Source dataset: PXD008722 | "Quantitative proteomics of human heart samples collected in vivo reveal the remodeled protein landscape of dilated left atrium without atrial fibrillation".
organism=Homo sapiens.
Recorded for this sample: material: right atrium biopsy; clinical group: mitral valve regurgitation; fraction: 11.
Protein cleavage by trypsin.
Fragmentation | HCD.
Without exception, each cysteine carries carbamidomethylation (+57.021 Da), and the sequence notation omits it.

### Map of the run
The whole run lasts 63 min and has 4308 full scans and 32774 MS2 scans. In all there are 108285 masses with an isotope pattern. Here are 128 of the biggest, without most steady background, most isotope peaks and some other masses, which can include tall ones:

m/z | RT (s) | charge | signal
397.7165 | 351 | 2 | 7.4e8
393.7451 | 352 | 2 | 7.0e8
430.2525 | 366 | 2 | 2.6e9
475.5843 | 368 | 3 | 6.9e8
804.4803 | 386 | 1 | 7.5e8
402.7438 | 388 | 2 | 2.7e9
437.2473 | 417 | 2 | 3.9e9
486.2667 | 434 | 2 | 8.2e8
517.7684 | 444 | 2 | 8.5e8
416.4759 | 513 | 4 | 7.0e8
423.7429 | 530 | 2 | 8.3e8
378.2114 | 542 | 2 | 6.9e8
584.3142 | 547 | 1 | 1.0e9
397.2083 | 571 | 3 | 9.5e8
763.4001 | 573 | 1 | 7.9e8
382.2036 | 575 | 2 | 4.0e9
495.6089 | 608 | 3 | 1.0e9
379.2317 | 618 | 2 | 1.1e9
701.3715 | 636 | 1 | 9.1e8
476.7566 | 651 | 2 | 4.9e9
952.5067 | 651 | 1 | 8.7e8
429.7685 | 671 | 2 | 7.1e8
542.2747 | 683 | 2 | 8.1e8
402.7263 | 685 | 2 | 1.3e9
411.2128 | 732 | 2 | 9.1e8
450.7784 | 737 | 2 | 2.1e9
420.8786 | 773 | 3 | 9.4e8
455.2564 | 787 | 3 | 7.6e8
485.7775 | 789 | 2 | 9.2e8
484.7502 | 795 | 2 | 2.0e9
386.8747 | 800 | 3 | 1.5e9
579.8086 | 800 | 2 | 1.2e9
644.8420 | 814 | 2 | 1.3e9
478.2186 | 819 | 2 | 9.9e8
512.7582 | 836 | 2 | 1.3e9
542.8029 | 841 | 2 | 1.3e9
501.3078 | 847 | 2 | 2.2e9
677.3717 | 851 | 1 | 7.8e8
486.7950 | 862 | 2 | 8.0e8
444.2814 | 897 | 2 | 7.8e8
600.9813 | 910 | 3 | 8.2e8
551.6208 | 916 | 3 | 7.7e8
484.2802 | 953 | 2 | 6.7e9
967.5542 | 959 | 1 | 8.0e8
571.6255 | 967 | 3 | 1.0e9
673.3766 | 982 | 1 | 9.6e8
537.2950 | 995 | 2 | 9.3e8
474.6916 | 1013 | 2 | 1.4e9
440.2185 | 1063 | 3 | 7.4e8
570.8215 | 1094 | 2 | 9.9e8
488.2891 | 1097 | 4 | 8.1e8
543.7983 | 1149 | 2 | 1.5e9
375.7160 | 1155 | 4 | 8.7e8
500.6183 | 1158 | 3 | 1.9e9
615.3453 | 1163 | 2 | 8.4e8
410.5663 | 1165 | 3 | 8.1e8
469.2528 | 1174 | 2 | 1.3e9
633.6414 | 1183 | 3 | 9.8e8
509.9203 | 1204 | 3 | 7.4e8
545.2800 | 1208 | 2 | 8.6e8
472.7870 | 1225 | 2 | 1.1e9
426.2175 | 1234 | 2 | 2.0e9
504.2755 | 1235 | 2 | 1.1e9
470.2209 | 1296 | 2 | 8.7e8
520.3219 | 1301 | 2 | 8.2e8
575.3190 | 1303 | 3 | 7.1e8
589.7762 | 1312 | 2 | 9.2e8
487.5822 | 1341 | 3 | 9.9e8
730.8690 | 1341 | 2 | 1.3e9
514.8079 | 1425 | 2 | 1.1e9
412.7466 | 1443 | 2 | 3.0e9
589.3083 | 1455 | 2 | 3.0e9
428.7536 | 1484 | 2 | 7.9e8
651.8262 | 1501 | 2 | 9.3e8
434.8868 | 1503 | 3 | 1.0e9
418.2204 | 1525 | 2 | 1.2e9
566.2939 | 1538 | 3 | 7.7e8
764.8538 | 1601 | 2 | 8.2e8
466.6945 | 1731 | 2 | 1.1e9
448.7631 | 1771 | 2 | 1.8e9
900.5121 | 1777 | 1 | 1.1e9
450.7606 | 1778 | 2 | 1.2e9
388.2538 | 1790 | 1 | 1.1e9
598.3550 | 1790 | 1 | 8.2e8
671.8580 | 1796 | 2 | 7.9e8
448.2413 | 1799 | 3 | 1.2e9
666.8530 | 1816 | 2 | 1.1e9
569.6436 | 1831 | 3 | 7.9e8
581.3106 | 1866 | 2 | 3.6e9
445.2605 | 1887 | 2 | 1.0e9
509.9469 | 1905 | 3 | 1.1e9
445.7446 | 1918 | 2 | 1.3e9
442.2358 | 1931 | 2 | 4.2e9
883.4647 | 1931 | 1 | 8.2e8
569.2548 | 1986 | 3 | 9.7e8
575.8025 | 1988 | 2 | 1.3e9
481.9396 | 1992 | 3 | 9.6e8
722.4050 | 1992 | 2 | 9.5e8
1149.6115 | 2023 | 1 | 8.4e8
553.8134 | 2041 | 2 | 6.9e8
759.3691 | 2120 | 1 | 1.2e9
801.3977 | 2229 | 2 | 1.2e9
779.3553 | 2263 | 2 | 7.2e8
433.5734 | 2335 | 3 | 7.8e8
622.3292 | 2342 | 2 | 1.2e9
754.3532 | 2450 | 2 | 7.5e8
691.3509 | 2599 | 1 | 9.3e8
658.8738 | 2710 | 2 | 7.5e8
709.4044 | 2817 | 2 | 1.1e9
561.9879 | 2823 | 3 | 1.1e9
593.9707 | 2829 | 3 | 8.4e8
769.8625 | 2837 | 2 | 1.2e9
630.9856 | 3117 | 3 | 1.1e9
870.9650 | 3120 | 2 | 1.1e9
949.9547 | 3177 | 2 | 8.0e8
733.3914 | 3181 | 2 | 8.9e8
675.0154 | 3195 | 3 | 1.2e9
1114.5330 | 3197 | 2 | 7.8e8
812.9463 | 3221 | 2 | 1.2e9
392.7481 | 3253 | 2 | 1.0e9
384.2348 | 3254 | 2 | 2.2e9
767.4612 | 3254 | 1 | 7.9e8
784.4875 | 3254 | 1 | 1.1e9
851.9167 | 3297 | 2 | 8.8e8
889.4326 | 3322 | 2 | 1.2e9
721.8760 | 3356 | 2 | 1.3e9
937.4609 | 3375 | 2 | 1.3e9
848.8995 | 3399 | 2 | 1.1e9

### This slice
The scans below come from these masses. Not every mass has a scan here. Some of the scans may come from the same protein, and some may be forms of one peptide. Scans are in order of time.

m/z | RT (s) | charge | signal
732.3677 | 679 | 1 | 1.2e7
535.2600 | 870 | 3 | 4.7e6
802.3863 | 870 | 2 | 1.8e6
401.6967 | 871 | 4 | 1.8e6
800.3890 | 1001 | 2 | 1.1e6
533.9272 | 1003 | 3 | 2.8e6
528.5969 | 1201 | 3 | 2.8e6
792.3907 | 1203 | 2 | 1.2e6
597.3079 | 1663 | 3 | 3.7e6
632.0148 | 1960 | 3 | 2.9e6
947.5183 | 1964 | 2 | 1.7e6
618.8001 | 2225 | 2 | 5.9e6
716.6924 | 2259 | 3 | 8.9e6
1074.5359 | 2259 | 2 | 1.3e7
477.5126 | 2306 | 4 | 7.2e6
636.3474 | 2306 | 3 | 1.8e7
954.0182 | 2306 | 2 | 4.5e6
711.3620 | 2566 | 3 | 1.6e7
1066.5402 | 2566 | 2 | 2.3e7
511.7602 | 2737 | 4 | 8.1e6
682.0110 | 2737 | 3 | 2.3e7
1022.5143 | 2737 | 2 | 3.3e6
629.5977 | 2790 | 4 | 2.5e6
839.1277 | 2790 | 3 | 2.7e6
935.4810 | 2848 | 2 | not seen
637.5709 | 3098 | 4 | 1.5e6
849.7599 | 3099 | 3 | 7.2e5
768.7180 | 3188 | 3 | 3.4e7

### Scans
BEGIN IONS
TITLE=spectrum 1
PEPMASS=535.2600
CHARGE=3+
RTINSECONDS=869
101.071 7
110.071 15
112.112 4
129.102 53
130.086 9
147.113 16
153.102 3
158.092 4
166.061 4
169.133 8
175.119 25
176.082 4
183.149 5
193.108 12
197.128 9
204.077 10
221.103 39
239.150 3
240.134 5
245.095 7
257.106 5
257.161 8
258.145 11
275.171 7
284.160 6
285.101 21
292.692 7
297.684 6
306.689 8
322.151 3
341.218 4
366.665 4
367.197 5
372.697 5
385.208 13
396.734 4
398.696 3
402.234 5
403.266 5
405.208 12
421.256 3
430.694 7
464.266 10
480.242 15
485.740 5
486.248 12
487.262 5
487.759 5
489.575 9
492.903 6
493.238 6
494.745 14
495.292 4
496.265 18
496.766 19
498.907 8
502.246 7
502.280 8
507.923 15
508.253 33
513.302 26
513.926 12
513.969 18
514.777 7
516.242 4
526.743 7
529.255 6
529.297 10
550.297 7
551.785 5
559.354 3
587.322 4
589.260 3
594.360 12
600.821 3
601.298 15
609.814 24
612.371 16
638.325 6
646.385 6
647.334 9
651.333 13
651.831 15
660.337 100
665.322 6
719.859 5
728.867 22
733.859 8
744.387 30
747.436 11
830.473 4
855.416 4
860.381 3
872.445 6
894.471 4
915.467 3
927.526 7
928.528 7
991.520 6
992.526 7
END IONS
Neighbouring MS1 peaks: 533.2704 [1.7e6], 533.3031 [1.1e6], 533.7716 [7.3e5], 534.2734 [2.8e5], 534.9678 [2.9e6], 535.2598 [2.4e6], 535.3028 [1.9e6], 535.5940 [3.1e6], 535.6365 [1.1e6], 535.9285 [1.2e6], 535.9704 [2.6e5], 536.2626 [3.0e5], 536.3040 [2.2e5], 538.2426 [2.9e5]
Fragment ions:
175.119 → y1 +R
405.208 → y3 +TE
647.334 → y5 +IE
744.387 → y6 +P
372.697 → y6^2
872.445 → y7 +Q
514.777 → y8^2 +R
609.814 → y9^2 +W(+3.99)
660.337 → y10^2 +T
728.867 → y11^2 +H
486.248 → y11^3
285.101 → b2 +M(+15.99)H
366.665 → b5^2 +TW(+3.99)R
860.381 → b6 +Q
430.694 → b6^2
158.092 → y1-NH3
516.242 → y4-H2O
855.416 → y7-NH3
601.298 → y9-NH3^2
651.333 → y10-H2O^2
651.831 → y10-NH3^2
719.859 → y11-H2O^2
221.103 → b2-CH4SO
322.151 → b3-CH4SO
257.106 → a2
513.926 → parent-CH4SO^3
529.255 → parent-H2O^3
101.071 → imm(Q)
110.071 → imm(H)
Candidate: M(+15.99)HTW(+3.99)RQPIETER
Est. probability: 0.90
Source protein: Titin (TTN, Q8WZ42)

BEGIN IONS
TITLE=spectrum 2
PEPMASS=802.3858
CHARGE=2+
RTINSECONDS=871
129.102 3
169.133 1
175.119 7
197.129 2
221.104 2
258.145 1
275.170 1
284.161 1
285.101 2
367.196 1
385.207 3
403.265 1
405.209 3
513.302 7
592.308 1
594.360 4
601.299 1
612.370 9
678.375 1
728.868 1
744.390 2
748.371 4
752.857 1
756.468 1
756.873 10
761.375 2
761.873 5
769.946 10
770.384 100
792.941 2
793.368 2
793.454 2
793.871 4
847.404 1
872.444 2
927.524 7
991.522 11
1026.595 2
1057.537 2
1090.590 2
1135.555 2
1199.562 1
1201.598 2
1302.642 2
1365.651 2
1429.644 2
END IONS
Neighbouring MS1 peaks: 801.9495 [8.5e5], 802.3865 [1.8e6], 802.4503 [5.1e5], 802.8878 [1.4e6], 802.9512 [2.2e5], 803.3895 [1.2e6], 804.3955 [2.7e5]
Fragment ions:
175.119 → y1 +R
405.209 → y3 +TE
744.390 → y6 +PIE
872.444 → y7 +Q
728.868 → y11^2
285.101 → b2 +M(+15.99)H
1199.562 → b9
1429.644 → b11 +TE
1201.598 → y9-NH3
601.299 → y9-NH3^2
1302.642 → y10-NH3
221.104 → b2-CH4SO
1365.651 → b11-CH4SO
770.384 → parent-CH4SO^2
793.871 → parent-NH3^2
Candidate: M(+15.99)HTW(+3.99)RQPIETER
Est. probability: 0.40
Source protein: Titin (TTN, Q8WZ42), if the peptide is right

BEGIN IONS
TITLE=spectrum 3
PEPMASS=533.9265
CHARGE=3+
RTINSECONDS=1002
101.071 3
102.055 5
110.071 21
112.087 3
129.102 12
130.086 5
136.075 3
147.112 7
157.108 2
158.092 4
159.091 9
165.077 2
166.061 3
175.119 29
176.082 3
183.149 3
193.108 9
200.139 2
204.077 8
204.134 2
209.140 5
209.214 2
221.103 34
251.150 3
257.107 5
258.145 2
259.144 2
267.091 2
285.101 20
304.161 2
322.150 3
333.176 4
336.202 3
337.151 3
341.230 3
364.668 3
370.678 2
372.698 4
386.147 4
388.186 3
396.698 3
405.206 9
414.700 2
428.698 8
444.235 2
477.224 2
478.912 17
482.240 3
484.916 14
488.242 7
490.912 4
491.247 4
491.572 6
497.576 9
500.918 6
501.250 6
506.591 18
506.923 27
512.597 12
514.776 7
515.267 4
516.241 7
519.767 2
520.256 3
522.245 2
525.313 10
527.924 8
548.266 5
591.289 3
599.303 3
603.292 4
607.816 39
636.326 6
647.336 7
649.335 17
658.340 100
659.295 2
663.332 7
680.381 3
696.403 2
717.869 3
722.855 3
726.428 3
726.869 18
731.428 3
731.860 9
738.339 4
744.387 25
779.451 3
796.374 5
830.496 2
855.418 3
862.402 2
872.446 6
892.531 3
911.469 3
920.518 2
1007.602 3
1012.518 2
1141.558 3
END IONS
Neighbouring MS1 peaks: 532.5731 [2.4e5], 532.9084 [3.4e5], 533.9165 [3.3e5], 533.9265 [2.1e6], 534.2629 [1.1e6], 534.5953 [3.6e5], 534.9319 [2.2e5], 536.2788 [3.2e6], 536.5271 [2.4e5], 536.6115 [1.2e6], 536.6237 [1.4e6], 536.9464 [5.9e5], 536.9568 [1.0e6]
Compared with scan 1, the neutral mass is about 4.00 Da lighter. Recurring here: scan 1's b2, y1, y3, y5, y6, y6^2, y7 and y8^2. Moved by the same mass, divided by the ion's charge: that scan's b5^2 to 364.668, b6^2 to 428.698, y9^2 to 607.816, y10^2 to 658.340, y11^2 to 726.869.
Fragment ions:
175.119 → y1 +R
304.161 → y2 +E
405.206 → y3 +T
647.336 → y5 +IE
744.387 → y6 +P
372.698 → y6^2
872.446 → y7 +Q
514.776 → y8^2 +R
607.816 → y9^2 +W
658.340 → y10^2 +T
726.869 → y11^2 +H
484.916 → y11^3
285.101 → b2 +M(+15.99)H
386.147 → b3 +T
364.668 → b5^2 +WR
428.698 → b6^2 +Q
477.224 → b7^2 +P
157.108 → y1-H2O
158.092 → y1-NH3
388.186 → y3-NH3
516.241 → y4-H2O
855.418 → y7-NH3
599.303 → y9-NH3^2
649.335 → y10-H2O^2
717.869 → y11-H2O^2
221.103 → b2-CH4SO
267.091 → b2-H2O
322.150 → b3-CH4SO
257.107 → a2
512.597 → parent-CH4SO^3
527.924 → parent-H2O^3
444.235 → internal TWR
101.071 → imm(Q)
102.055 → imm(E)
110.071 → imm(H)
112.087 → imm(R-NH3)
159.091 → imm(W)
Candidate: M(+15.99)HTWRQPIETER
Est. probability: 0.99
Source protein: Titin (TTN, Q8WZ42)

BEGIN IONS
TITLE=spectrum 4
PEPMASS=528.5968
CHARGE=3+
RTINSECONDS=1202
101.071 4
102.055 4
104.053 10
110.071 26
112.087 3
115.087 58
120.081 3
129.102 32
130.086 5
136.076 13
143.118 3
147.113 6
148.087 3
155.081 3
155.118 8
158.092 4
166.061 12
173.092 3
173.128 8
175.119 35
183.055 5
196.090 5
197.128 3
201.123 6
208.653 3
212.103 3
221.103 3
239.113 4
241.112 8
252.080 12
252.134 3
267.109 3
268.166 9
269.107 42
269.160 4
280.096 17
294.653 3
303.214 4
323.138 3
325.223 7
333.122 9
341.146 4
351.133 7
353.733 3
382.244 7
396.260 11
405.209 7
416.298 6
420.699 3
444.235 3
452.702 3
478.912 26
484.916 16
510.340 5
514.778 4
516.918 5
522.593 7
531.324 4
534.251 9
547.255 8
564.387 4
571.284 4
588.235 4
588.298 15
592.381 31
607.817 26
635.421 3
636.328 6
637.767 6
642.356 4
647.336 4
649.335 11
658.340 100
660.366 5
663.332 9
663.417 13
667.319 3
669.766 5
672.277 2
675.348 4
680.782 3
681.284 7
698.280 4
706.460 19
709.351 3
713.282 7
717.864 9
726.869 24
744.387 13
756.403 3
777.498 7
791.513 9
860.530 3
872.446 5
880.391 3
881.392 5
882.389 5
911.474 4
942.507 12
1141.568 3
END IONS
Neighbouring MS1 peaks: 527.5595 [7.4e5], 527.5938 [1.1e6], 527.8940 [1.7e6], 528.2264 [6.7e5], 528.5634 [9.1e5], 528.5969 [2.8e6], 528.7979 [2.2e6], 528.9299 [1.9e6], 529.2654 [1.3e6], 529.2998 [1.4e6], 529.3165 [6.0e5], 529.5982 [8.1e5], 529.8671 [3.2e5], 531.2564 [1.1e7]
Against scan 3, the neutral mass is about 15.99 Da lighter. The peaks in common include that scan's y5, y6, y7, y8^2, y9^2, y10^2, y11^2 and y11^3. Moved by the same mass, divided by the ion's charge: scan 3's b2 to 269.107, b6^2 to 420.699.
Fragment ions:
175.119 → y1 +R
405.209 → y3 +TE
534.251 → y4 +E
647.336 → y5 +I
744.387 → y6 +P
872.446 → y7 +Q
514.778 → y8^2 +R
607.817 → y9^2 +W
658.340 → y10^2 +T
726.869 → y11^2 +H
484.916 → y11^3
269.107 → b2 +MH
420.699 → b6^2
158.092 → y1-NH3
649.335 → y10-H2O^2
717.864 → y11-H2O^2
241.112 → a2
522.593 → parent-H2O^3
444.235 → internal TWR
101.071 → imm(Q)
102.055 → imm(E)
104.053 → imm(M)
110.071 → imm(H)
112.087 → imm(R-NH3)
Candidate: MHTWRQPIETER
Est. probability: 0.99
Source protein: Titin (TTN, Q8WZ42)

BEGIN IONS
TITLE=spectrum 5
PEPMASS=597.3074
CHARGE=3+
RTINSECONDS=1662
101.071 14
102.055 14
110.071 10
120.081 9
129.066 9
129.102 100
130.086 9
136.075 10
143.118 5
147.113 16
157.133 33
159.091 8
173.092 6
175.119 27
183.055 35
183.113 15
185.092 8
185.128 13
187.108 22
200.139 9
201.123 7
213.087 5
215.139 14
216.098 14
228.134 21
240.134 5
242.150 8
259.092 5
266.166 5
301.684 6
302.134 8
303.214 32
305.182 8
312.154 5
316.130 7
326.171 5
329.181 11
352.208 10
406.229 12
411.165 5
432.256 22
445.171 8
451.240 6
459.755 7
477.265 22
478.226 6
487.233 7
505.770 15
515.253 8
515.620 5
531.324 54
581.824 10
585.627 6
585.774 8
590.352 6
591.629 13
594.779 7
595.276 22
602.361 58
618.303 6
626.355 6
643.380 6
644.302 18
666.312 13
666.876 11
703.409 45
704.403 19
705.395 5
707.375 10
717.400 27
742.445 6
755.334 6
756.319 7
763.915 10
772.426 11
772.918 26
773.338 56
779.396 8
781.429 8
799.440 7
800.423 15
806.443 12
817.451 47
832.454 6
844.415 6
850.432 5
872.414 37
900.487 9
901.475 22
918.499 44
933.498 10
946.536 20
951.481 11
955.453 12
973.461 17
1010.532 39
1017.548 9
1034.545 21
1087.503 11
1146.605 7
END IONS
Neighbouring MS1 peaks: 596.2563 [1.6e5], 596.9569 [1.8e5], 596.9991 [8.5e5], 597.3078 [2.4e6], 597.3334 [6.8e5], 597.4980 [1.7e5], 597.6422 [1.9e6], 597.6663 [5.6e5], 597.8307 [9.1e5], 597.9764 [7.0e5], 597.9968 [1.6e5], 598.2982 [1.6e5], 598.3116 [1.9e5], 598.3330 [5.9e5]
Fragment ions:
175.119 → y1 +R
303.214 → y2 +K
432.256 → y3 +E
531.324 → y4 +V
266.166 → y4^2
602.361 → y5 +A
301.684 → y5^2
703.409 → y6 +T
352.208 → y6^2
817.451 → y7 +N
918.499 → y8 +T
459.755 → y8^2
1146.605 → y10 +EV
200.139 → b2 +KA
329.181 → b3 +E
644.302 → b5 +WE
773.338 → b6 +E
872.414 → b7 +V
973.461 → b8 +T
487.233 → b8^2
1087.503 → b9 +N
594.779 → b10^2 +T
799.440 → y7-H2O
800.423 → y7-NH3
900.487 → y8-H2O
901.475 → y8-NH3
451.240 → y8-NH3^2
183.113 → b2-NH3
312.154 → b3-NH3
755.334 → b6-H2O
756.319 → b6-NH3
955.453 → b8-H2O
478.226 → b8-H2O^2
585.774 → b10-H2O^2
844.415 → a7
591.629 → parent-NH3^3
173.092 → internal TA
201.123 → internal VT
216.098 → internal TN
259.092 → internal EE
316.130 → internal EW
445.171 → internal EWE
102.055 → imm(E)
159.091 → imm(W)
Candidate: KAEWEEVTNTAVEKR
Est. probability: 0.99
Source protein: Titin (TTN, Q8WZ42)
Probably mixed in: AIGFVM(+15.99)VDAKK (2+), giving y1 147.113, b2 185.128, b3 242.150, y6 707.375, y7 806.443, y9 1010.532

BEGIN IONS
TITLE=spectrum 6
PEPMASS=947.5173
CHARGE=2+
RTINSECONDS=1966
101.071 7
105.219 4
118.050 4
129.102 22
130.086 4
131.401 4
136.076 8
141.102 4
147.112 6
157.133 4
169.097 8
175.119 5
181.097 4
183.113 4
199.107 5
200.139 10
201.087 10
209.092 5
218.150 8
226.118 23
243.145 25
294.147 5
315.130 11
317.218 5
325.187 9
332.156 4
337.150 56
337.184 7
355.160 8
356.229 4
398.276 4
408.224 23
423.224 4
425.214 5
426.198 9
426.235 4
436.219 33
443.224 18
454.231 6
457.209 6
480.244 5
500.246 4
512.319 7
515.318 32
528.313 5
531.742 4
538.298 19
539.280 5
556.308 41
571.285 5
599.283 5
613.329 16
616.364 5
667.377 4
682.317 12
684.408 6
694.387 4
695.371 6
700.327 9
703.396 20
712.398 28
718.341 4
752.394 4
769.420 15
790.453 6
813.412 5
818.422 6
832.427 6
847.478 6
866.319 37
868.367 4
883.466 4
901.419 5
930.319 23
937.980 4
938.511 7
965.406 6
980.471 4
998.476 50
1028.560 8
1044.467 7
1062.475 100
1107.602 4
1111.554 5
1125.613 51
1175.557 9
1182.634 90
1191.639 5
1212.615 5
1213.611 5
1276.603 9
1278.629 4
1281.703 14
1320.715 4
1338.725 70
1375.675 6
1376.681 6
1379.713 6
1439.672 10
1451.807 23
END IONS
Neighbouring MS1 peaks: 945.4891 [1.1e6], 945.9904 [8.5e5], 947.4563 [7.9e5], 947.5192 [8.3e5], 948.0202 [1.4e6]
Fragment ions:
147.112 → y1 +K
218.150 → y2 +A
317.218 → y3 +V
515.318 → y5 +PT
616.364 → y6 +T
703.396 → y7 +S
818.422 → y8 +D
1028.560 → y10 +PL
1125.613 → y11 +P
1182.634 → y12 +G
1281.703 → y13 +V
1338.725 → y14 +G
1451.807 → y15 +I
790.453 → y16^2 +K
847.478 → y17^2 +N
201.087 → b2 +AE
315.130 → b3 +N
443.224 → b4 +K
556.308 → b5 +I
613.329 → b6 +G
712.398 → b7 +V
769.420 → b8 +G
1191.639 → b12
1379.713 → b14 +ST
129.102 → y1-H2O
130.086 → y1-NH3
200.139 → y2-H2O
1107.602 → y11-H2O
1320.715 → y14-H2O
425.214 → b4-H2O
426.198 → b4-NH3
538.298 → b5-H2O
539.280 → b5-NH3
694.387 → b7-H2O
695.371 → b7-NH3
752.394 → b8-NH3
528.313 → a5
938.511 → parent-H2O^2
181.097 → internal TP-H2O
199.107 → internal TP
243.145 → internal NK
356.229 → internal NKI
398.276 → internal KIGV
423.224 → internal PPLD
Candidate: AENKIGVGPPLDSTPTVAK
Est. probability: 0.99
Source protein: Titin (TTN, Q8WZ42)

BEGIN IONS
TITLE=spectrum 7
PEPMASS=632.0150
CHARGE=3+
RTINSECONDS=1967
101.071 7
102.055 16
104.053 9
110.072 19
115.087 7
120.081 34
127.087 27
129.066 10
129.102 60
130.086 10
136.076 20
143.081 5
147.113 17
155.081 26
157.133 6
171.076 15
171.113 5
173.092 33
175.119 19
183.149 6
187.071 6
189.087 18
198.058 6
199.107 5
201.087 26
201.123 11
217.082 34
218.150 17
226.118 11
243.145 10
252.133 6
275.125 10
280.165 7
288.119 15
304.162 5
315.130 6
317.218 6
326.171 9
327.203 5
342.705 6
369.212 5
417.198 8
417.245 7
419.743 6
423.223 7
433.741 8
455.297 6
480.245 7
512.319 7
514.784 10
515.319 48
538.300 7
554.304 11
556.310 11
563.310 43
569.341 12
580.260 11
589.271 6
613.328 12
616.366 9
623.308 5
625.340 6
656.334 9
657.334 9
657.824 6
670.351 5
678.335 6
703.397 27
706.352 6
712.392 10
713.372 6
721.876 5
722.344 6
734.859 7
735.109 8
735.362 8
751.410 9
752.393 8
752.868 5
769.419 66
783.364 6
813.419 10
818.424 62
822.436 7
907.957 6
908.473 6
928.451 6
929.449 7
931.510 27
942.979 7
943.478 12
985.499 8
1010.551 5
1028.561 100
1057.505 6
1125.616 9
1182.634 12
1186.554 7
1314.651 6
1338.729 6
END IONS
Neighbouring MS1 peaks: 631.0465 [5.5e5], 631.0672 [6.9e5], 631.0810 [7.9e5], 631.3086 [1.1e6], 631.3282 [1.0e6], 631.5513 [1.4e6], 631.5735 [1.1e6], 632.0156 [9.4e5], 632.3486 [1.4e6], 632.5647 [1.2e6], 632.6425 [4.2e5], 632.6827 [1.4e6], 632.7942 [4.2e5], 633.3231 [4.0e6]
Same neutral mass as scan 6, at another charge and at about the same time. Recurring here: scan 6's y5, y6, y7, y8, y10, y11, y12 and y14.
Fragment ions:
147.113 → y1 +K
218.150 → y2 +A
317.218 → y3 +V
515.319 → y5 +PT
616.366 → y6 +T
703.397 → y7 +S
818.424 → y8 +D
931.510 → y9 +L
1028.561 → y10 +P
514.784 → y10^2
1125.616 → y11 +P
563.310 → y11^2
1182.634 → y12 +G
1338.729 → y14 +GV
201.087 → b2 +AE
315.130 → b3 +N
556.310 → b5 +KI
613.328 → b6 +G
712.392 → b7 +V
769.419 → b8 +G
433.741 → b9^2 +P
129.102 → y1-H2O
130.086 → y1-NH3
201.123 → y2-NH3
1010.551 → y10-H2O
554.304 → y11-H2O^2
538.300 → b5-H2O
751.410 → b8-H2O
752.393 → b8-NH3
173.092 → a2
127.087 → internal GP-CO
155.081 → internal GP
171.076 → internal ST-H2O
171.113 → internal IG
189.087 → internal ST
199.107 → internal TP
243.145 → internal NK
252.133 → internal GPP
326.171 → internal PLD
327.203 → internal IGVG
369.212 → internal PTVA
417.198 → internal LDST
423.223 → internal PPLD
102.055 → imm(E)
Candidate: AENKIGVGPPLDSTPTVAK
Est. probability: 0.99
Source protein: Titin (TTN, Q8WZ42)

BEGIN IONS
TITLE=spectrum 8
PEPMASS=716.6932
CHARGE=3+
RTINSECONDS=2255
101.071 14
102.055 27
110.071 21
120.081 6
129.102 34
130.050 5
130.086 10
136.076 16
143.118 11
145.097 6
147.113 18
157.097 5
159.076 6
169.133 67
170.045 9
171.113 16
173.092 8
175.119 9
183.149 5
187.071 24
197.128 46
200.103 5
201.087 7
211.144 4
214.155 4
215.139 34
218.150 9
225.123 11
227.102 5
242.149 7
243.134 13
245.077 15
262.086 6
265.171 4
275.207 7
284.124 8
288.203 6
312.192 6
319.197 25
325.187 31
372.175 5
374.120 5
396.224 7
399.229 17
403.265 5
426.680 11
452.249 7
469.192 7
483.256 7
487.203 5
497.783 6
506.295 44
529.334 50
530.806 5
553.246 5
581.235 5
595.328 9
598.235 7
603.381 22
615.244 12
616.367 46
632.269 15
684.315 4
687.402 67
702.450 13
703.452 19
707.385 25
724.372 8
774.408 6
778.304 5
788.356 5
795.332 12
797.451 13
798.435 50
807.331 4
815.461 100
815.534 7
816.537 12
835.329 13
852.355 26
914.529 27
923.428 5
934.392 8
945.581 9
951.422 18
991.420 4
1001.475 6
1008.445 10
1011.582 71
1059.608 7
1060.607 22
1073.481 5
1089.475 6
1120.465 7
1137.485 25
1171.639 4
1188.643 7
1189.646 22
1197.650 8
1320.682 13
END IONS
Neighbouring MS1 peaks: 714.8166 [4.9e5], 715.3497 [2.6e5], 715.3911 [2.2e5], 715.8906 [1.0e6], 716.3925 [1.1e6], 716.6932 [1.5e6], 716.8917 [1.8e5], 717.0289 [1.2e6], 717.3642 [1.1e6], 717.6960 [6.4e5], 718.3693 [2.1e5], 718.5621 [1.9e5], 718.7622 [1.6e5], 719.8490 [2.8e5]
Fragment ions:
147.113 → y1 +K
218.150 → y2 +A
319.197 → y3 +T
529.334 → y5 +PI
265.171 → y5^2
616.367 → y6 +S
687.402 → y7 +A
815.461 → y8 +Q
914.529 → y9 +V
1011.582 → y10 +P
506.295 → y10^2
1197.650 → y12 +GE
171.113 → b2 +VA
242.149 → b3 +A
632.269 → b6 +ENM(+15.99)
795.332 → b7 +Y
852.355 → b8 +G
951.422 → b9 +V
1008.445 → b10 +G
1137.485 → b11 +E
129.102 → y1-H2O
130.086 → y1-NH3
797.451 → y8-H2O
798.435 → y8-NH3
399.229 → y8-H2O^2
497.783 → y10-NH3^2
615.244 → b6-NH3
778.304 → b7-NH3
788.356 → b8-CH4SO
835.329 → b8-NH3
934.392 → b9-NH3
991.420 → b10-NH3
1120.465 → b11-NH3
143.118 → a2
214.155 → a3
923.428 → a9
145.097 → internal TA-CO
157.097 → internal GV
159.076 → internal AS
169.133 → internal PV-CO
173.092 → internal TA
183.149 → internal PI-CO
187.071 → internal GE
197.128 → internal PV
200.103 → internal QA
201.087 → internal AE
211.144 → internal PI
215.139 → internal IT
227.102 → internal EP
262.086 → internal NM(+15.99)
284.124 → internal GEP
312.192 → internal PIT
325.187 → internal PVQ
396.224 → internal PVQA
483.256 → internal PVQAS
101.071 → imm(Q)
102.055 → imm(E)
136.076 → imm(Y)
Candidate: VAAENM(+15.99)YGVGEPVQASPITAK
Est. probability: 0.99
Source protein: Titin (TTN, Q8WZ42)

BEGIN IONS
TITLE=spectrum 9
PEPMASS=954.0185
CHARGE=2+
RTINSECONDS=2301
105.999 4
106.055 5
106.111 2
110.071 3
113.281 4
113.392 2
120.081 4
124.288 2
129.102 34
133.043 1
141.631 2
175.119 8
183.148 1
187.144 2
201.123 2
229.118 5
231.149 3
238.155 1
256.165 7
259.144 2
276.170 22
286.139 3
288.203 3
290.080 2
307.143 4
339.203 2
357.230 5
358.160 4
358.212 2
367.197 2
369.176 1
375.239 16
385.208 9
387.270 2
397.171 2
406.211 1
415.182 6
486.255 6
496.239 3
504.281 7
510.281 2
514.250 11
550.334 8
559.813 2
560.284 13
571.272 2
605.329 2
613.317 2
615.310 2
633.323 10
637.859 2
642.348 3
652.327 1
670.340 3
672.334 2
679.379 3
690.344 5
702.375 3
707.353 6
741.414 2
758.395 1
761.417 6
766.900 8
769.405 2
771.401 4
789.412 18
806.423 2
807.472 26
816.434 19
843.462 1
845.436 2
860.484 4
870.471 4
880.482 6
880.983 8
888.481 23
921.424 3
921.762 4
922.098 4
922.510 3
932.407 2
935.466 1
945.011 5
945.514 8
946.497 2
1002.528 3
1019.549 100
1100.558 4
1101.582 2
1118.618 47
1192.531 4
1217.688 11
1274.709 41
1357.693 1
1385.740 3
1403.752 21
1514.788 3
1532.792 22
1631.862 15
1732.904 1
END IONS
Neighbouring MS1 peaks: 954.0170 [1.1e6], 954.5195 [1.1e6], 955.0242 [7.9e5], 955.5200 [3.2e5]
Fragment ions:
175.119 → y1 +R
288.203 → y2 +L
387.270 → y3 +V
550.334 → y4 +Y
679.379 → y5 +E
807.472 → y6 +K
1019.549 → y8 +PD
510.281 → y8^2
1118.618 → y9 +V
559.813 → y9^2
1217.688 → y10 +V
1274.709 → y11 +G
637.859 → y11^2
1403.752 → y12 +E
702.375 → y12^2
1532.792 → y13 +E
766.900 → y13^2
1631.862 → y14 +V
816.434 → y14^2
880.482 → y15^2 +K
276.170 → b2 +FK
375.239 → b3 +V
504.281 → b4 +E
633.323 → b5 +E
690.344 → b6 +G
789.412 → b7 +V
888.481 → b8 +V
1100.558 → b10 +PD
1357.693 → b12 +KE
1732.904 → b15 +YVL
1002.528 → y8-NH3
1385.740 → y12-H2O
1514.788 → y13-H2O
259.144 → b2-NH3
357.230 → b3-H2O
358.212 → b3-NH3
615.310 → b5-H2O
672.334 → b6-H2O
771.401 → b7-H2O
870.471 → b8-H2O
605.329 → a5
761.417 → a7
860.484 → a8
945.011 → parent-H2O^2
201.123 → internal VE-CO
229.118 → internal VE
256.165 → internal GVV
286.139 → internal EGV
358.160 → internal VEE
385.208 → internal EGVV
415.182 → internal VEEG
486.255 → internal KVEE
120.081 → imm(F)
880.983 → y15^2 13C
945.514 → parent-H2O^2 13C
Candidate: FKVEEGVVPDKEYVLR
Est. probability: 0.99
Source protein: Titin (TTN, Q8WZ42)

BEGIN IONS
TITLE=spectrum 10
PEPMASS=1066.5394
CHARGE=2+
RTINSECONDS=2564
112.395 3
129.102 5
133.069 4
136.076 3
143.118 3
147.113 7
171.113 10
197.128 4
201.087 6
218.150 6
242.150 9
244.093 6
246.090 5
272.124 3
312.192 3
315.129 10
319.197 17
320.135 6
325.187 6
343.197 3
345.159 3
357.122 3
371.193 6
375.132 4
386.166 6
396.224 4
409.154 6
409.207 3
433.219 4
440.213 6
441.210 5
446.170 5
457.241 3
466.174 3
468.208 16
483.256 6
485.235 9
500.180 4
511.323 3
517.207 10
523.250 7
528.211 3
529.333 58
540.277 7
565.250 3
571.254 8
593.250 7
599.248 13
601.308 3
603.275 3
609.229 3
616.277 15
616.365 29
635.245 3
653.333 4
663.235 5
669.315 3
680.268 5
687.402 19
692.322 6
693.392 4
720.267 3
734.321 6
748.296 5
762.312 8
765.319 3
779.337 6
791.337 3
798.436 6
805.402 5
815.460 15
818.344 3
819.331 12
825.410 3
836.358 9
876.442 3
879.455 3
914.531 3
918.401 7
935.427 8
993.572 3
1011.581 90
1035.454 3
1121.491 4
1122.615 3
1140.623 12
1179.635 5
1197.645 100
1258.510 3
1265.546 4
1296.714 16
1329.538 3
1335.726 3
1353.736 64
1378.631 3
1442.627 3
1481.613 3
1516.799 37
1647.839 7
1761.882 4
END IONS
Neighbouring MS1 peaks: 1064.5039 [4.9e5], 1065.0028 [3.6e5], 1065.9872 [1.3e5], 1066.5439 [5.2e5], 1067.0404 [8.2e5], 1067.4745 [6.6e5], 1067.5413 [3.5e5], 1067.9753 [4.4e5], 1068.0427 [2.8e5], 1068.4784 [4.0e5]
Relative to scan 8, the neutral mass is about 15.99 Da lighter. Shared peaks include that scan's y3, y5, y6, y7, y8, y9, y10 and y12. Moved by the same mass: that scan's b6 to 616.277, b7 to 779.337, b8 to 836.358, b9 to 935.427, b11 to 1121.491.
Fragment ions:
147.113 → y1 +K
218.150 → y2 +A
319.197 → y3 +T
529.333 → y5 +PI
616.365 → y6 +S
687.402 → y7 +A
815.460 → y8 +Q
914.531 → y9 +V
1011.581 → y10 +P
1140.623 → y11 +E
1197.645 → y12 +G
1296.714 → y13 +V
1353.736 → y14 +G
1516.799 → y15 +Y
1647.839 → y16 +M
1761.882 → y17 +N
171.113 → b2 +VA
242.150 → b3 +A
371.193 → b4 +E
485.235 → b5 +N
616.277 → b6 +M
779.337 → b7 +Y
836.358 → b8 +G
935.427 → b9 +V
1121.491 → b11 +GE
129.102 → y1-H2O
511.323 → y5-H2O
798.436 → y8-NH3
993.572 → y10-H2O
1122.615 → y11-H2O
1179.635 → y12-H2O
1335.726 → y14-H2O
468.208 → b5-NH3
599.248 → b6-NH3
762.312 → b7-NH3
818.344 → b8-H2O
819.331 → b8-NH3
918.401 → b9-NH3
143.118 → a2
343.197 → a4
457.241 → a5
197.128 → internal PV
201.087 → internal AE
244.093 → internal EN
246.090 → internal NM
272.124 → internal AAE
312.192 → internal PIT
315.129 → internal AEN
325.187 → internal PVQ
357.122 → internal ENM-H2O
375.132 → internal ENM
386.166 → internal AAEN
396.224 → internal PVQA
409.154 → internal NMY
446.170 → internal AENM
466.174 → internal NMYG
483.256 → internal PVQAS
136.076 → imm(Y)
Candidate: VAAENMYGVGEPVQASPITAK
Est. probability: 0.99
Source protein: Titin (TTN, Q8WZ42)

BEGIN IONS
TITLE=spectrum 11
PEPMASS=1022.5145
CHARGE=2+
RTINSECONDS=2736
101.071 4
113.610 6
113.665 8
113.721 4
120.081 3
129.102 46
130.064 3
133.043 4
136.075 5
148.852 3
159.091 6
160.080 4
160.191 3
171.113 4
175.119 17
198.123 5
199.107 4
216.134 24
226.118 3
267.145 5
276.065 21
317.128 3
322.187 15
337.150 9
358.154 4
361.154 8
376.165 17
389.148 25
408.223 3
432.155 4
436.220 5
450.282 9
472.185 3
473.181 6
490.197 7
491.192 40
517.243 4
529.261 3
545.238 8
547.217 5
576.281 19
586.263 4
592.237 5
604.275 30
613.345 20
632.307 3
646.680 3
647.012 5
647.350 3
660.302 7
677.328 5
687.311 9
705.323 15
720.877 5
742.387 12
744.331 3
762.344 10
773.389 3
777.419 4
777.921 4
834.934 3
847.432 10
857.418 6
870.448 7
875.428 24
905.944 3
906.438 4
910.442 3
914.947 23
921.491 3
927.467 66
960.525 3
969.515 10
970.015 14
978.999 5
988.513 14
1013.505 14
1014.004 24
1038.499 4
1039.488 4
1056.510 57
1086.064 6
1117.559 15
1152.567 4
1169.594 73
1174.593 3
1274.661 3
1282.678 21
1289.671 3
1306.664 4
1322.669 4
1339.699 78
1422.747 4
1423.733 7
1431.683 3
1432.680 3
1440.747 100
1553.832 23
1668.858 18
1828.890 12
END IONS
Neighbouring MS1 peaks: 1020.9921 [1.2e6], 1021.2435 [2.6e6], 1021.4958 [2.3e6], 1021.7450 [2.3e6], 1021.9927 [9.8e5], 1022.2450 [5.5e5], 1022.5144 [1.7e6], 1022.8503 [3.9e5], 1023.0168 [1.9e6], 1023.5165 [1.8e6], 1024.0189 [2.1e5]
Fragment ions:
175.119 → y1 +R
322.187 → y2 +F
450.282 → y3 +K
613.345 → y4 +Y
742.387 → y5 +E
870.448 → y6 +Q
927.467 → y7 +G
1056.510 → y8 +E
1169.594 → y9 +L
1282.678 → y10 +L
1339.699 → y11 +G
1440.747 → y12 +T
720.877 → y12^2
1553.832 → y13 +I
777.419 → y13^2
1668.858 → y14 +D
834.934 → y14^2
1828.890 → y15 +C
914.947 → y15^2
978.999 → y16^2 +K
216.134 → b2 +SK
376.165 → b3 +C
491.192 → b4 +D
604.275 → b5 +I
705.323 → b6 +T
762.344 → b7 +G
875.428 → b8 +L
988.513 → b9 +L
1117.559 → b10 +E
1431.683 → b13 +GQE
910.442 → y7-NH3
1038.499 → y8-H2O
1039.488 → y8-NH3
1152.567 → y9-NH3
1322.669 → y11-NH3
1422.747 → y12-H2O
1423.733 → y12-NH3
905.944 → y15-H2O^2
906.438 → y15-NH3^2
198.123 → b2-H2O
199.107 → b2-NH3
358.154 → b3-H2O
473.181 → b4-H2O
586.263 → b5-H2O
687.311 → b6-H2O
744.331 → b7-H2O
857.418 → b8-H2O
576.281 → a5
677.328 → a6
847.432 → a8
1013.505 → parent-H2O^2
1014.004 → parent-NH3^2
171.113 → internal GL
276.065 → internal CD
389.148 → internal CDI
490.197 → internal CDIT
517.243 → internal KCDI
101.071 → imm(Q)
120.081 → imm(F)
133.043 → imm(C(cam))
136.075 → imm(Y)
777.921 → y13^2 13C
1432.680 → b13 13C
Candidate: SKCDITGLLEGQEYKFR
Est. probability: 0.99
Source protein: Titin (TTN, Q8WZ42)

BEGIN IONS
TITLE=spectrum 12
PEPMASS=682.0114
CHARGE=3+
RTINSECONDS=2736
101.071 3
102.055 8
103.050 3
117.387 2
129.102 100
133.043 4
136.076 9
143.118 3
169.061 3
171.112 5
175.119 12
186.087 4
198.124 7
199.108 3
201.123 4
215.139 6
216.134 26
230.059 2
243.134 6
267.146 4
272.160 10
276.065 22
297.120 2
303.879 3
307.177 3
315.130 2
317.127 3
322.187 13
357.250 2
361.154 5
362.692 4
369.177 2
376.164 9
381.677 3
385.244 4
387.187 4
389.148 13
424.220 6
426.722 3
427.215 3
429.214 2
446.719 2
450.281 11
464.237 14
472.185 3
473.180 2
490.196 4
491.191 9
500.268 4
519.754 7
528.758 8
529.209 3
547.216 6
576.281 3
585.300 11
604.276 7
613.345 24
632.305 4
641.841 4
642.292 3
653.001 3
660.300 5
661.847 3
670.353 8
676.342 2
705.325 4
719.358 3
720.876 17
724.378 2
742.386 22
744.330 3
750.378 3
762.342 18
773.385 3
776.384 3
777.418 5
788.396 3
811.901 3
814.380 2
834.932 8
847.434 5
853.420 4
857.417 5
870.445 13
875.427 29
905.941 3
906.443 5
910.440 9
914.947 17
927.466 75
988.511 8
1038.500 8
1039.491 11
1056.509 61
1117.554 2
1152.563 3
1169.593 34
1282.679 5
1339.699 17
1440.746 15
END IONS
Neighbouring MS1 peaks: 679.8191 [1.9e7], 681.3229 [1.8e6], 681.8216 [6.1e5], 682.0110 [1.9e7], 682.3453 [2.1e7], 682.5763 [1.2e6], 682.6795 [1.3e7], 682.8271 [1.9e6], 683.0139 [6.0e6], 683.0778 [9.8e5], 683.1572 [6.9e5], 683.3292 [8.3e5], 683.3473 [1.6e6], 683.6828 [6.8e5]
The same neutral mass as scan 11, at another charge and at about the same time. Recurring here: that scan's y9, y10, y11, y12, y12^2, y13^2, y14^2 and y15^2.
Fragment ions:
175.119 → y1 +R
322.187 → y2 +F
450.281 → y3 +K
613.345 → y4 +Y
307.177 → y4^2
742.386 → y5 +E
870.445 → y6 +Q
927.466 → y7 +G
464.237 → y7^2
1056.509 → y8 +E
528.758 → y8^2
1169.593 → y9 +L
585.300 → y9^2
1282.679 → y10 +L
641.841 → y10^2
1339.699 → y11 +G
670.353 → y11^2
1440.746 → y12 +T
720.876 → y12^2
777.418 → y13^2 +I
834.932 → y14^2 +D
914.947 → y15^2 +C
653.001 → y16^3 +K
216.134 → b2 +SK
376.164 → b3 +C
491.191 → b4 +D
604.276 → b5 +I
705.325 → b6 +T
762.342 → b7 +G
381.677 → b7^2
875.427 → b8 +L
988.511 → b9 +L
1117.554 → b10 +E
724.378 → y5-H2O
362.692 → y5-H2O^2
853.420 → y6-NH3
426.722 → y6-H2O^2
427.215 → y6-NH3^2
910.440 → y7-NH3
1038.500 → y8-H2O
1039.491 → y8-NH3
519.754 → y8-H2O^2
1152.563 → y9-NH3
905.941 → y15-H2O^2
198.124 → b2-H2O
199.108 → b2-NH3
473.180 → b4-H2O
744.330 → b7-H2O
857.417 → b8-H2O
429.214 → b8-H2O^2
576.281 → a5
847.434 → a8
143.118 → internal GL-CO
171.112 → internal GL
186.087 → internal GQ
215.139 → internal IT
243.134 → internal LE
272.160 → internal ITG
276.065 → internal CD
297.120 → internal EGQ-H2O
315.130 → internal EGQ
385.244 → internal ITGL
387.187 → internal DITG
389.148 → internal CDI
490.196 → internal CDIT
101.071 → imm(Q)
102.055 → imm(E)
133.043 → imm(C(cam))
136.076 → imm(Y)
906.443 → y15-H2O^2 13C
Candidate: SKCDITGLLEGQEYKFR
Est. probability: 0.99
Source protein: Titin (TTN, Q8WZ42)

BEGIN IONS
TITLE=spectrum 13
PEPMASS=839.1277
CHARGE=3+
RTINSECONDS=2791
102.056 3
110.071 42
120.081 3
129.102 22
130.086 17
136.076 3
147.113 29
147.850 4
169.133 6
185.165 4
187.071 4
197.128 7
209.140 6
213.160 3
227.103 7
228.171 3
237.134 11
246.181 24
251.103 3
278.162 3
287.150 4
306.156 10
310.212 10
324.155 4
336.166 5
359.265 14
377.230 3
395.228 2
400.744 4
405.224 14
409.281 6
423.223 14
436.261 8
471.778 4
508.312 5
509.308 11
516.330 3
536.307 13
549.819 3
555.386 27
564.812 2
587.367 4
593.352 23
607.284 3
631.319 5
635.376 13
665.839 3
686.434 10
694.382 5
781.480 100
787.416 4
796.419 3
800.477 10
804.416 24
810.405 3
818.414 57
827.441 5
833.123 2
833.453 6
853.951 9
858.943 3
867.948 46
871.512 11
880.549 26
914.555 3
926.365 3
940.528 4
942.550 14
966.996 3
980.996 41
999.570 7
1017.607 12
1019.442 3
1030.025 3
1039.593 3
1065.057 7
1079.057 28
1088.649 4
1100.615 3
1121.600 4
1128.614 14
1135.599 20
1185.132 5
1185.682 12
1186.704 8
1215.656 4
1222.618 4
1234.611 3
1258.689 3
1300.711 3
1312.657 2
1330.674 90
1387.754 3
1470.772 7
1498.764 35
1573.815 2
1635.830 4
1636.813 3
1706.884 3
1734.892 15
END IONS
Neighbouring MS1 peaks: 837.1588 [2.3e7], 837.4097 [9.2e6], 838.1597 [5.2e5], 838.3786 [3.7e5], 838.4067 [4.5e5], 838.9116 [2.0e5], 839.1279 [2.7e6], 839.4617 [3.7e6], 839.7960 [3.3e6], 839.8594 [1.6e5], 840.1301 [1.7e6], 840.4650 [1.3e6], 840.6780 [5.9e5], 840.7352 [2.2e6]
Fragment ions:
147.113 → y1 +K
246.181 → y2 +V
359.265 → y3 +L
555.386 → y5 +PV
781.480 → y7 +PE
880.549 → y8 +V
1017.607 → y9 +H
509.308 → y9^2
1088.649 → y10 +A
593.352 → y11^2 +P
1387.754 → y13 +SD
694.382 → y13^2
1573.815 → y15 +GE
787.416 → y15^2
516.330 → b4
587.367 → b5 +A
686.434 → b6 +V
800.477 → b7 +N
400.744 → b7^2
871.512 → b8 +A
436.261 → b8^2
942.550 → b9 +A
471.778 → b9^2
999.570 → b10 +G
1128.614 → b11 +E
564.812 → b11^2
1215.656 → b12 +S
1330.674 → b13 +D
665.839 → b13^2
1498.764 → b15 +PA
1635.830 → b16 +H
818.414 → b16^2
1734.892 → b17 +V
867.948 → b17^2
980.996 → b19^2 +PE
1079.057 → b21^2 +PV
1135.599 → b22^2 +L
1185.132 → b23^2 +V
129.102 → y1-H2O
130.086 → y1-NH3
228.171 → y2-H2O
536.307 → y10-NH3^2
287.150 → b2-NH3
1312.657 → b13-H2O
858.943 → b17-H2O^2
914.555 → a9
1100.615 → a11
1470.772 → a15
1706.884 → a17
833.123 → parent-H2O^3
833.453 → parent-NH3^3
169.133 → internal VP-CO
185.165 → internal VL-CO
187.071 → internal GE
197.128 → internal VP
209.140 → internal HV-CO
213.160 → internal VL
227.103 → internal PE
237.134 → internal HV
306.156 → internal PAH
310.212 → internal PVL
324.155 → internal PEP
405.224 → internal PAHV
409.281 → internal PVLV
423.223 → internal VPEP
631.319 → internal PAHVPE
635.376 → internal PEPVLV
102.056 → imm(E)
110.071 → imm(H)
120.081 → imm(F)
Candidate: FRVLAVNAAGESDPAHVPEPVLVK
Est. probability: 0.99
Source protein: Titin (TTN, Q8WZ42)

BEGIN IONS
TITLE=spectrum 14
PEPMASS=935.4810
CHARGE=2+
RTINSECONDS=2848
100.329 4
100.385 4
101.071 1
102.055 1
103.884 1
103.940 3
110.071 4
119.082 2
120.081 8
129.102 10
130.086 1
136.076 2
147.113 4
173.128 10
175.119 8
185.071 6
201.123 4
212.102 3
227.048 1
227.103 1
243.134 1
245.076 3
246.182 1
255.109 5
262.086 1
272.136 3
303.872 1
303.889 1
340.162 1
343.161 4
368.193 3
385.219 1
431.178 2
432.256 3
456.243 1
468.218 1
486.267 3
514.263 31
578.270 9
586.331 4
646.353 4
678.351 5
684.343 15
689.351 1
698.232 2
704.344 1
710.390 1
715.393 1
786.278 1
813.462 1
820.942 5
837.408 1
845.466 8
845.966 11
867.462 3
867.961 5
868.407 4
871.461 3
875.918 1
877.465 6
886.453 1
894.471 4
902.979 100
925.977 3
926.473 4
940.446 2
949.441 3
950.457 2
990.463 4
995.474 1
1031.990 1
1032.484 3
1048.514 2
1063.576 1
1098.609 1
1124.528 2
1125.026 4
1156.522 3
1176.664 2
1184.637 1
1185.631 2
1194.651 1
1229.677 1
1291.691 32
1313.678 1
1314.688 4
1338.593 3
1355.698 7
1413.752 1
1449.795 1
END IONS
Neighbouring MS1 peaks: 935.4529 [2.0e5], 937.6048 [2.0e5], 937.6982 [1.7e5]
Fragment ions:
175.119 → y1 +R
578.270 → y5
1355.698 → y12
678.351 → y12^2
877.465 → y15^2 +RLE
272.136 → b2 +DR
385.219 → b3 +L
514.263 → b4 +E
837.408 → b7 +PPE
1063.576 → b9 +LI
1176.664 → b10 +L
1291.691 → b11 +D
646.353 → b11^2
1194.651 → y11-CH4SO
845.466 → y15-CH4SO^2
255.109 → b2-NH3
368.193 → b3-NH3
486.267 → a4
902.979 → parent-CH4SO^2
925.977 → parent-H2O^2
926.473 → parent-NH3^2
102.055 → imm(E)
845.966 → y15-CH4SO^2 13C
Candidate: DRLEPPELILDANM(+15.99)AR via the M+1 peak
Est. probability: 0.99
Source protein: Titin (TTN, Q8WZ42)

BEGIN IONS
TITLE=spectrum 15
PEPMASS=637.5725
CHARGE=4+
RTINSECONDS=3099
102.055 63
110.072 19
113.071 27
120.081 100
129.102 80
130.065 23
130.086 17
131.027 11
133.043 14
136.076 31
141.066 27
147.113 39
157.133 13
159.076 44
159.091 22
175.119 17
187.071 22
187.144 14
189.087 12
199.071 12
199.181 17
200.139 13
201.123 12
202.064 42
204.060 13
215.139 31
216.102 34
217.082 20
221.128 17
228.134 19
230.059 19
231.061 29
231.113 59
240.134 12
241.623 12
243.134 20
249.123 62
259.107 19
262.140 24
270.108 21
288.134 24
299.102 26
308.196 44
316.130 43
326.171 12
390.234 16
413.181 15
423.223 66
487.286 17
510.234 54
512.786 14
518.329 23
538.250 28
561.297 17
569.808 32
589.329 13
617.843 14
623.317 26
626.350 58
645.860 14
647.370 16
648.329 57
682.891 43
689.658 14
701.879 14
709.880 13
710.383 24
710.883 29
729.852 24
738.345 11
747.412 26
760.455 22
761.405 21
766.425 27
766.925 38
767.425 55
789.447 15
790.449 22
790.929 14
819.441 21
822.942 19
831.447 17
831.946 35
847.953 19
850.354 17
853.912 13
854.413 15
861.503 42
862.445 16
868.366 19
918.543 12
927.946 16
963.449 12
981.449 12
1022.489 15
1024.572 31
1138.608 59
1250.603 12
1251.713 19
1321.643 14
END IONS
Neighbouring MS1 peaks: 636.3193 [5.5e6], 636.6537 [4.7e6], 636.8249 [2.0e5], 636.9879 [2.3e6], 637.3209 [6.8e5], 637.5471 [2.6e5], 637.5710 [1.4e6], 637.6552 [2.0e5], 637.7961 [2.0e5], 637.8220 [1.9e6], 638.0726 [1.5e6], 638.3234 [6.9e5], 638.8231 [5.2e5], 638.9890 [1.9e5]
Fragment ions:
147.113 → y1 +K
262.140 → y2 +D
390.234 → y3 +K
518.329 → y4 +K
647.370 → y5 +E
760.455 → y6 +L
861.503 → y7 +T
1024.572 → y8 +Y
512.786 → y8^2
1138.608 → y9 +N
569.808 → y9^2
626.350 → y10^2 +I
682.891 → y11^2 +I
747.412 → y12^2 +E
790.929 → y13^2 +S
819.441 → y14^2 +G
847.953 → y15^2 +G
316.130 → b2 +WE
413.181 → b3 +P
510.234 → b4 +P
623.317 → b5 +L
738.345 → b6 +D
129.102 → y1-H2O
130.086 → y1-NH3
561.297 → y9-NH3^2
617.843 → y10-NH3^2
288.134 → a2
308.196 → internal PPL
326.171 → internal PLD
423.223 → internal PPLD
538.250 → internal PPLDD
102.055 → imm(E)
136.076 → imm(Y)
159.091 → imm(W)
Candidate: WEPPLDDGGSEIINYTLEKKDK
Est. probability: 0.99
Source protein: Titin (TTN, Q8WZ42)

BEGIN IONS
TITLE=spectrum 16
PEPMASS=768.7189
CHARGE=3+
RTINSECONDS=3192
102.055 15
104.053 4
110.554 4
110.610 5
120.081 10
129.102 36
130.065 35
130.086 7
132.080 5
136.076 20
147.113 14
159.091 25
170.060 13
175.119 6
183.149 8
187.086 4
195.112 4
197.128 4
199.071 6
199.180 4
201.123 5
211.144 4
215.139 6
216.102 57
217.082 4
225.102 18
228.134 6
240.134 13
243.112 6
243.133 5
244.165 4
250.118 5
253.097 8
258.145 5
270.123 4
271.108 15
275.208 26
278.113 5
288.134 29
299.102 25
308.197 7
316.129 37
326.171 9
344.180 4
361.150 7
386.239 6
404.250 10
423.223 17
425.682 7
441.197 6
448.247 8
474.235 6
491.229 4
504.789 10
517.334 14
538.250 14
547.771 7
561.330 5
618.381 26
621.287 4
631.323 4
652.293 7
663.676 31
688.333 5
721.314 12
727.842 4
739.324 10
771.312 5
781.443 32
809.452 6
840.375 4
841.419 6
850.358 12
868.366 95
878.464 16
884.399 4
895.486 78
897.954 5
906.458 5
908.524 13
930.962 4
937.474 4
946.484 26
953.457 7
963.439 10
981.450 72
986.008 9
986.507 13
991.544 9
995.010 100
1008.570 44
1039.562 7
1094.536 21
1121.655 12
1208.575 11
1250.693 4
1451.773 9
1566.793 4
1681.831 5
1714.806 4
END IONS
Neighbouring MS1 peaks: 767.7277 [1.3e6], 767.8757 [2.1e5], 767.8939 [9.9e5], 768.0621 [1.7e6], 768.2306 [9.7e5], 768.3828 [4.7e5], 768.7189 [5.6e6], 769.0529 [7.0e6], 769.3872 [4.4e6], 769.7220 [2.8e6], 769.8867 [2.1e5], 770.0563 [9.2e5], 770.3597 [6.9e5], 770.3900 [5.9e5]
Against scan 15, the neutral mass is about 243.13 Da lighter. Shared peaks include that scan's b2 and y1. Shifted by that mass: that scan's y4 to 275.208 (y2 here), y5 to 404.250 (y3 here), y6 to 517.334 (y4 here), y7 to 618.381 (y5 here), y8 to 781.443 (y6 here).
Fragment ions:
147.113 → y1 +K
275.208 → y2 +K
404.250 → y3 +E
517.334 → y4 +L
618.381 → y5 +T
781.443 → y6 +Y
895.486 → y7 +N
448.247 → y7^2
1008.570 → y8 +I
504.789 → y8^2
1121.655 → y9 +I
561.330 → y9^2
1250.693 → y10 +E
1451.773 → y13 +GGS
1566.793 → y14 +D
1681.831 → y15 +D
841.419 → y15^2
897.954 → y16^2 +L
946.484 → y17^2 +P
631.323 → y17^3
995.010 → y18^2 +P
663.676 → y18^3
316.129 → b2 +WE
129.102 → y1-H2O
130.086 → y1-NH3
386.239 → y3-H2O
878.464 → y7-NH3
991.544 → y8-NH3
937.474 → y17-H2O^2
986.008 → y18-H2O^2
288.134 → a2
183.149 → internal PL-CO
195.112 → internal PP
197.128 → internal TL-H2O
199.071 → internal SE-H2O
211.144 → internal PL
215.139 → internal TL
217.082 → internal SE
228.134 → internal IN
240.134 → internal EK-H2O
243.133 → internal EI
250.118 → internal NY-CO
258.145 → internal EK
278.113 → internal NY
308.197 → internal PPL
326.171 → internal PLD
344.180 → internal TLE
423.223 → internal PPLD
441.197 → internal PLDD
538.250 → internal PPLDD
102.055 → imm(E)
136.076 → imm(Y)
159.091 → imm(W)
986.507 → y18-H2O^2 13C
Candidate: WEPPLDDGGSEIINYTLEKK
Est. probability: 0.99
Source protein: Titin (TTN, Q8WZ42)

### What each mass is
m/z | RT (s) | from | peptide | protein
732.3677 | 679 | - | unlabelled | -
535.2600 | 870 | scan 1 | M(+15.99)HTW(+3.99)RQPIETER | TTN
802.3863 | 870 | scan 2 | M(+15.99)HTW(+3.99)RQPIETER (only a guess) | TTN, if the peptide is right
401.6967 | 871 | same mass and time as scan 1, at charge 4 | M(+15.99)HTW(+3.99)RQPIETER | TTN
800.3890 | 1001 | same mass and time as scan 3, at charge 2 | M(+15.99)HTWRQPIETER | TTN
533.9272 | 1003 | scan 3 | M(+15.99)HTWRQPIETER | TTN
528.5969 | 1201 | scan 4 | MHTWRQPIETER | TTN
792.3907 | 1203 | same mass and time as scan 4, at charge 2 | MHTWRQPIETER | TTN
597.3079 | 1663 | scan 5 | KAEWEEVTNTAVEKR | TTN
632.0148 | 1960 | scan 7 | AENKIGVGPPLDSTPTVAK | TTN
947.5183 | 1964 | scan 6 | AENKIGVGPPLDSTPTVAK | TTN
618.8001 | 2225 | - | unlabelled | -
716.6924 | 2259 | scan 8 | VAAENM(+15.99)YGVGEPVQASPITAK | TTN
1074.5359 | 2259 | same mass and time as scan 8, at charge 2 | VAAENM(+15.99)YGVGEPVQASPITAK | TTN
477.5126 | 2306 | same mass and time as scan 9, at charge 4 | FKVEEGVVPDKEYVLR | TTN
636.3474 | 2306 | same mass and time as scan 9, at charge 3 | FKVEEGVVPDKEYVLR | TTN
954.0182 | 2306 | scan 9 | FKVEEGVVPDKEYVLR | TTN
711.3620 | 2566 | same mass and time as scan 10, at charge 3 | VAAENMYGVGEPVQASPITAK | TTN
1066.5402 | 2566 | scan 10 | VAAENMYGVGEPVQASPITAK | TTN
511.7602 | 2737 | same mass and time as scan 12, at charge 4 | SKCDITGLLEGQEYKFR | TTN
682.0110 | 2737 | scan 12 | SKCDITGLLEGQEYKFR | TTN
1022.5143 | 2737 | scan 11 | SKCDITGLLEGQEYKFR | TTN
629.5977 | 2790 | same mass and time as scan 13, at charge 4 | FRVLAVNAAGESDPAHVPEPVLVK | TTN
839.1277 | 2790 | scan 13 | FRVLAVNAAGESDPAHVPEPVLVK | TTN
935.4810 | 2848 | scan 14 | DRLEPPELILDANM(+15.99)AR via the M+1 peak | TTN
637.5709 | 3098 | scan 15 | WEPPLDDGGSEIINYTLEKKDK | TTN
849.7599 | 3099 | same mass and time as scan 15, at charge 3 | WEPPLDDGGSEIINYTLEKKDK | TTN
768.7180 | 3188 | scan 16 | WEPPLDDGGSEIINYTLEKK | TTN

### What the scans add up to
- Scans 1, 3, 4, 5, 6, 7, 8, 9, 10, 11, 12, 13, 14, 15 and 16: 10 peptides of Titin (TTN, Q8WZ42). These scans cover residues 14784-14804, 15271-15286, 15749-15770, 16167-16195, 16470-16484, 18114-18153 and 18607-18625 of its 34350 residues. Scan 2 may belong here too.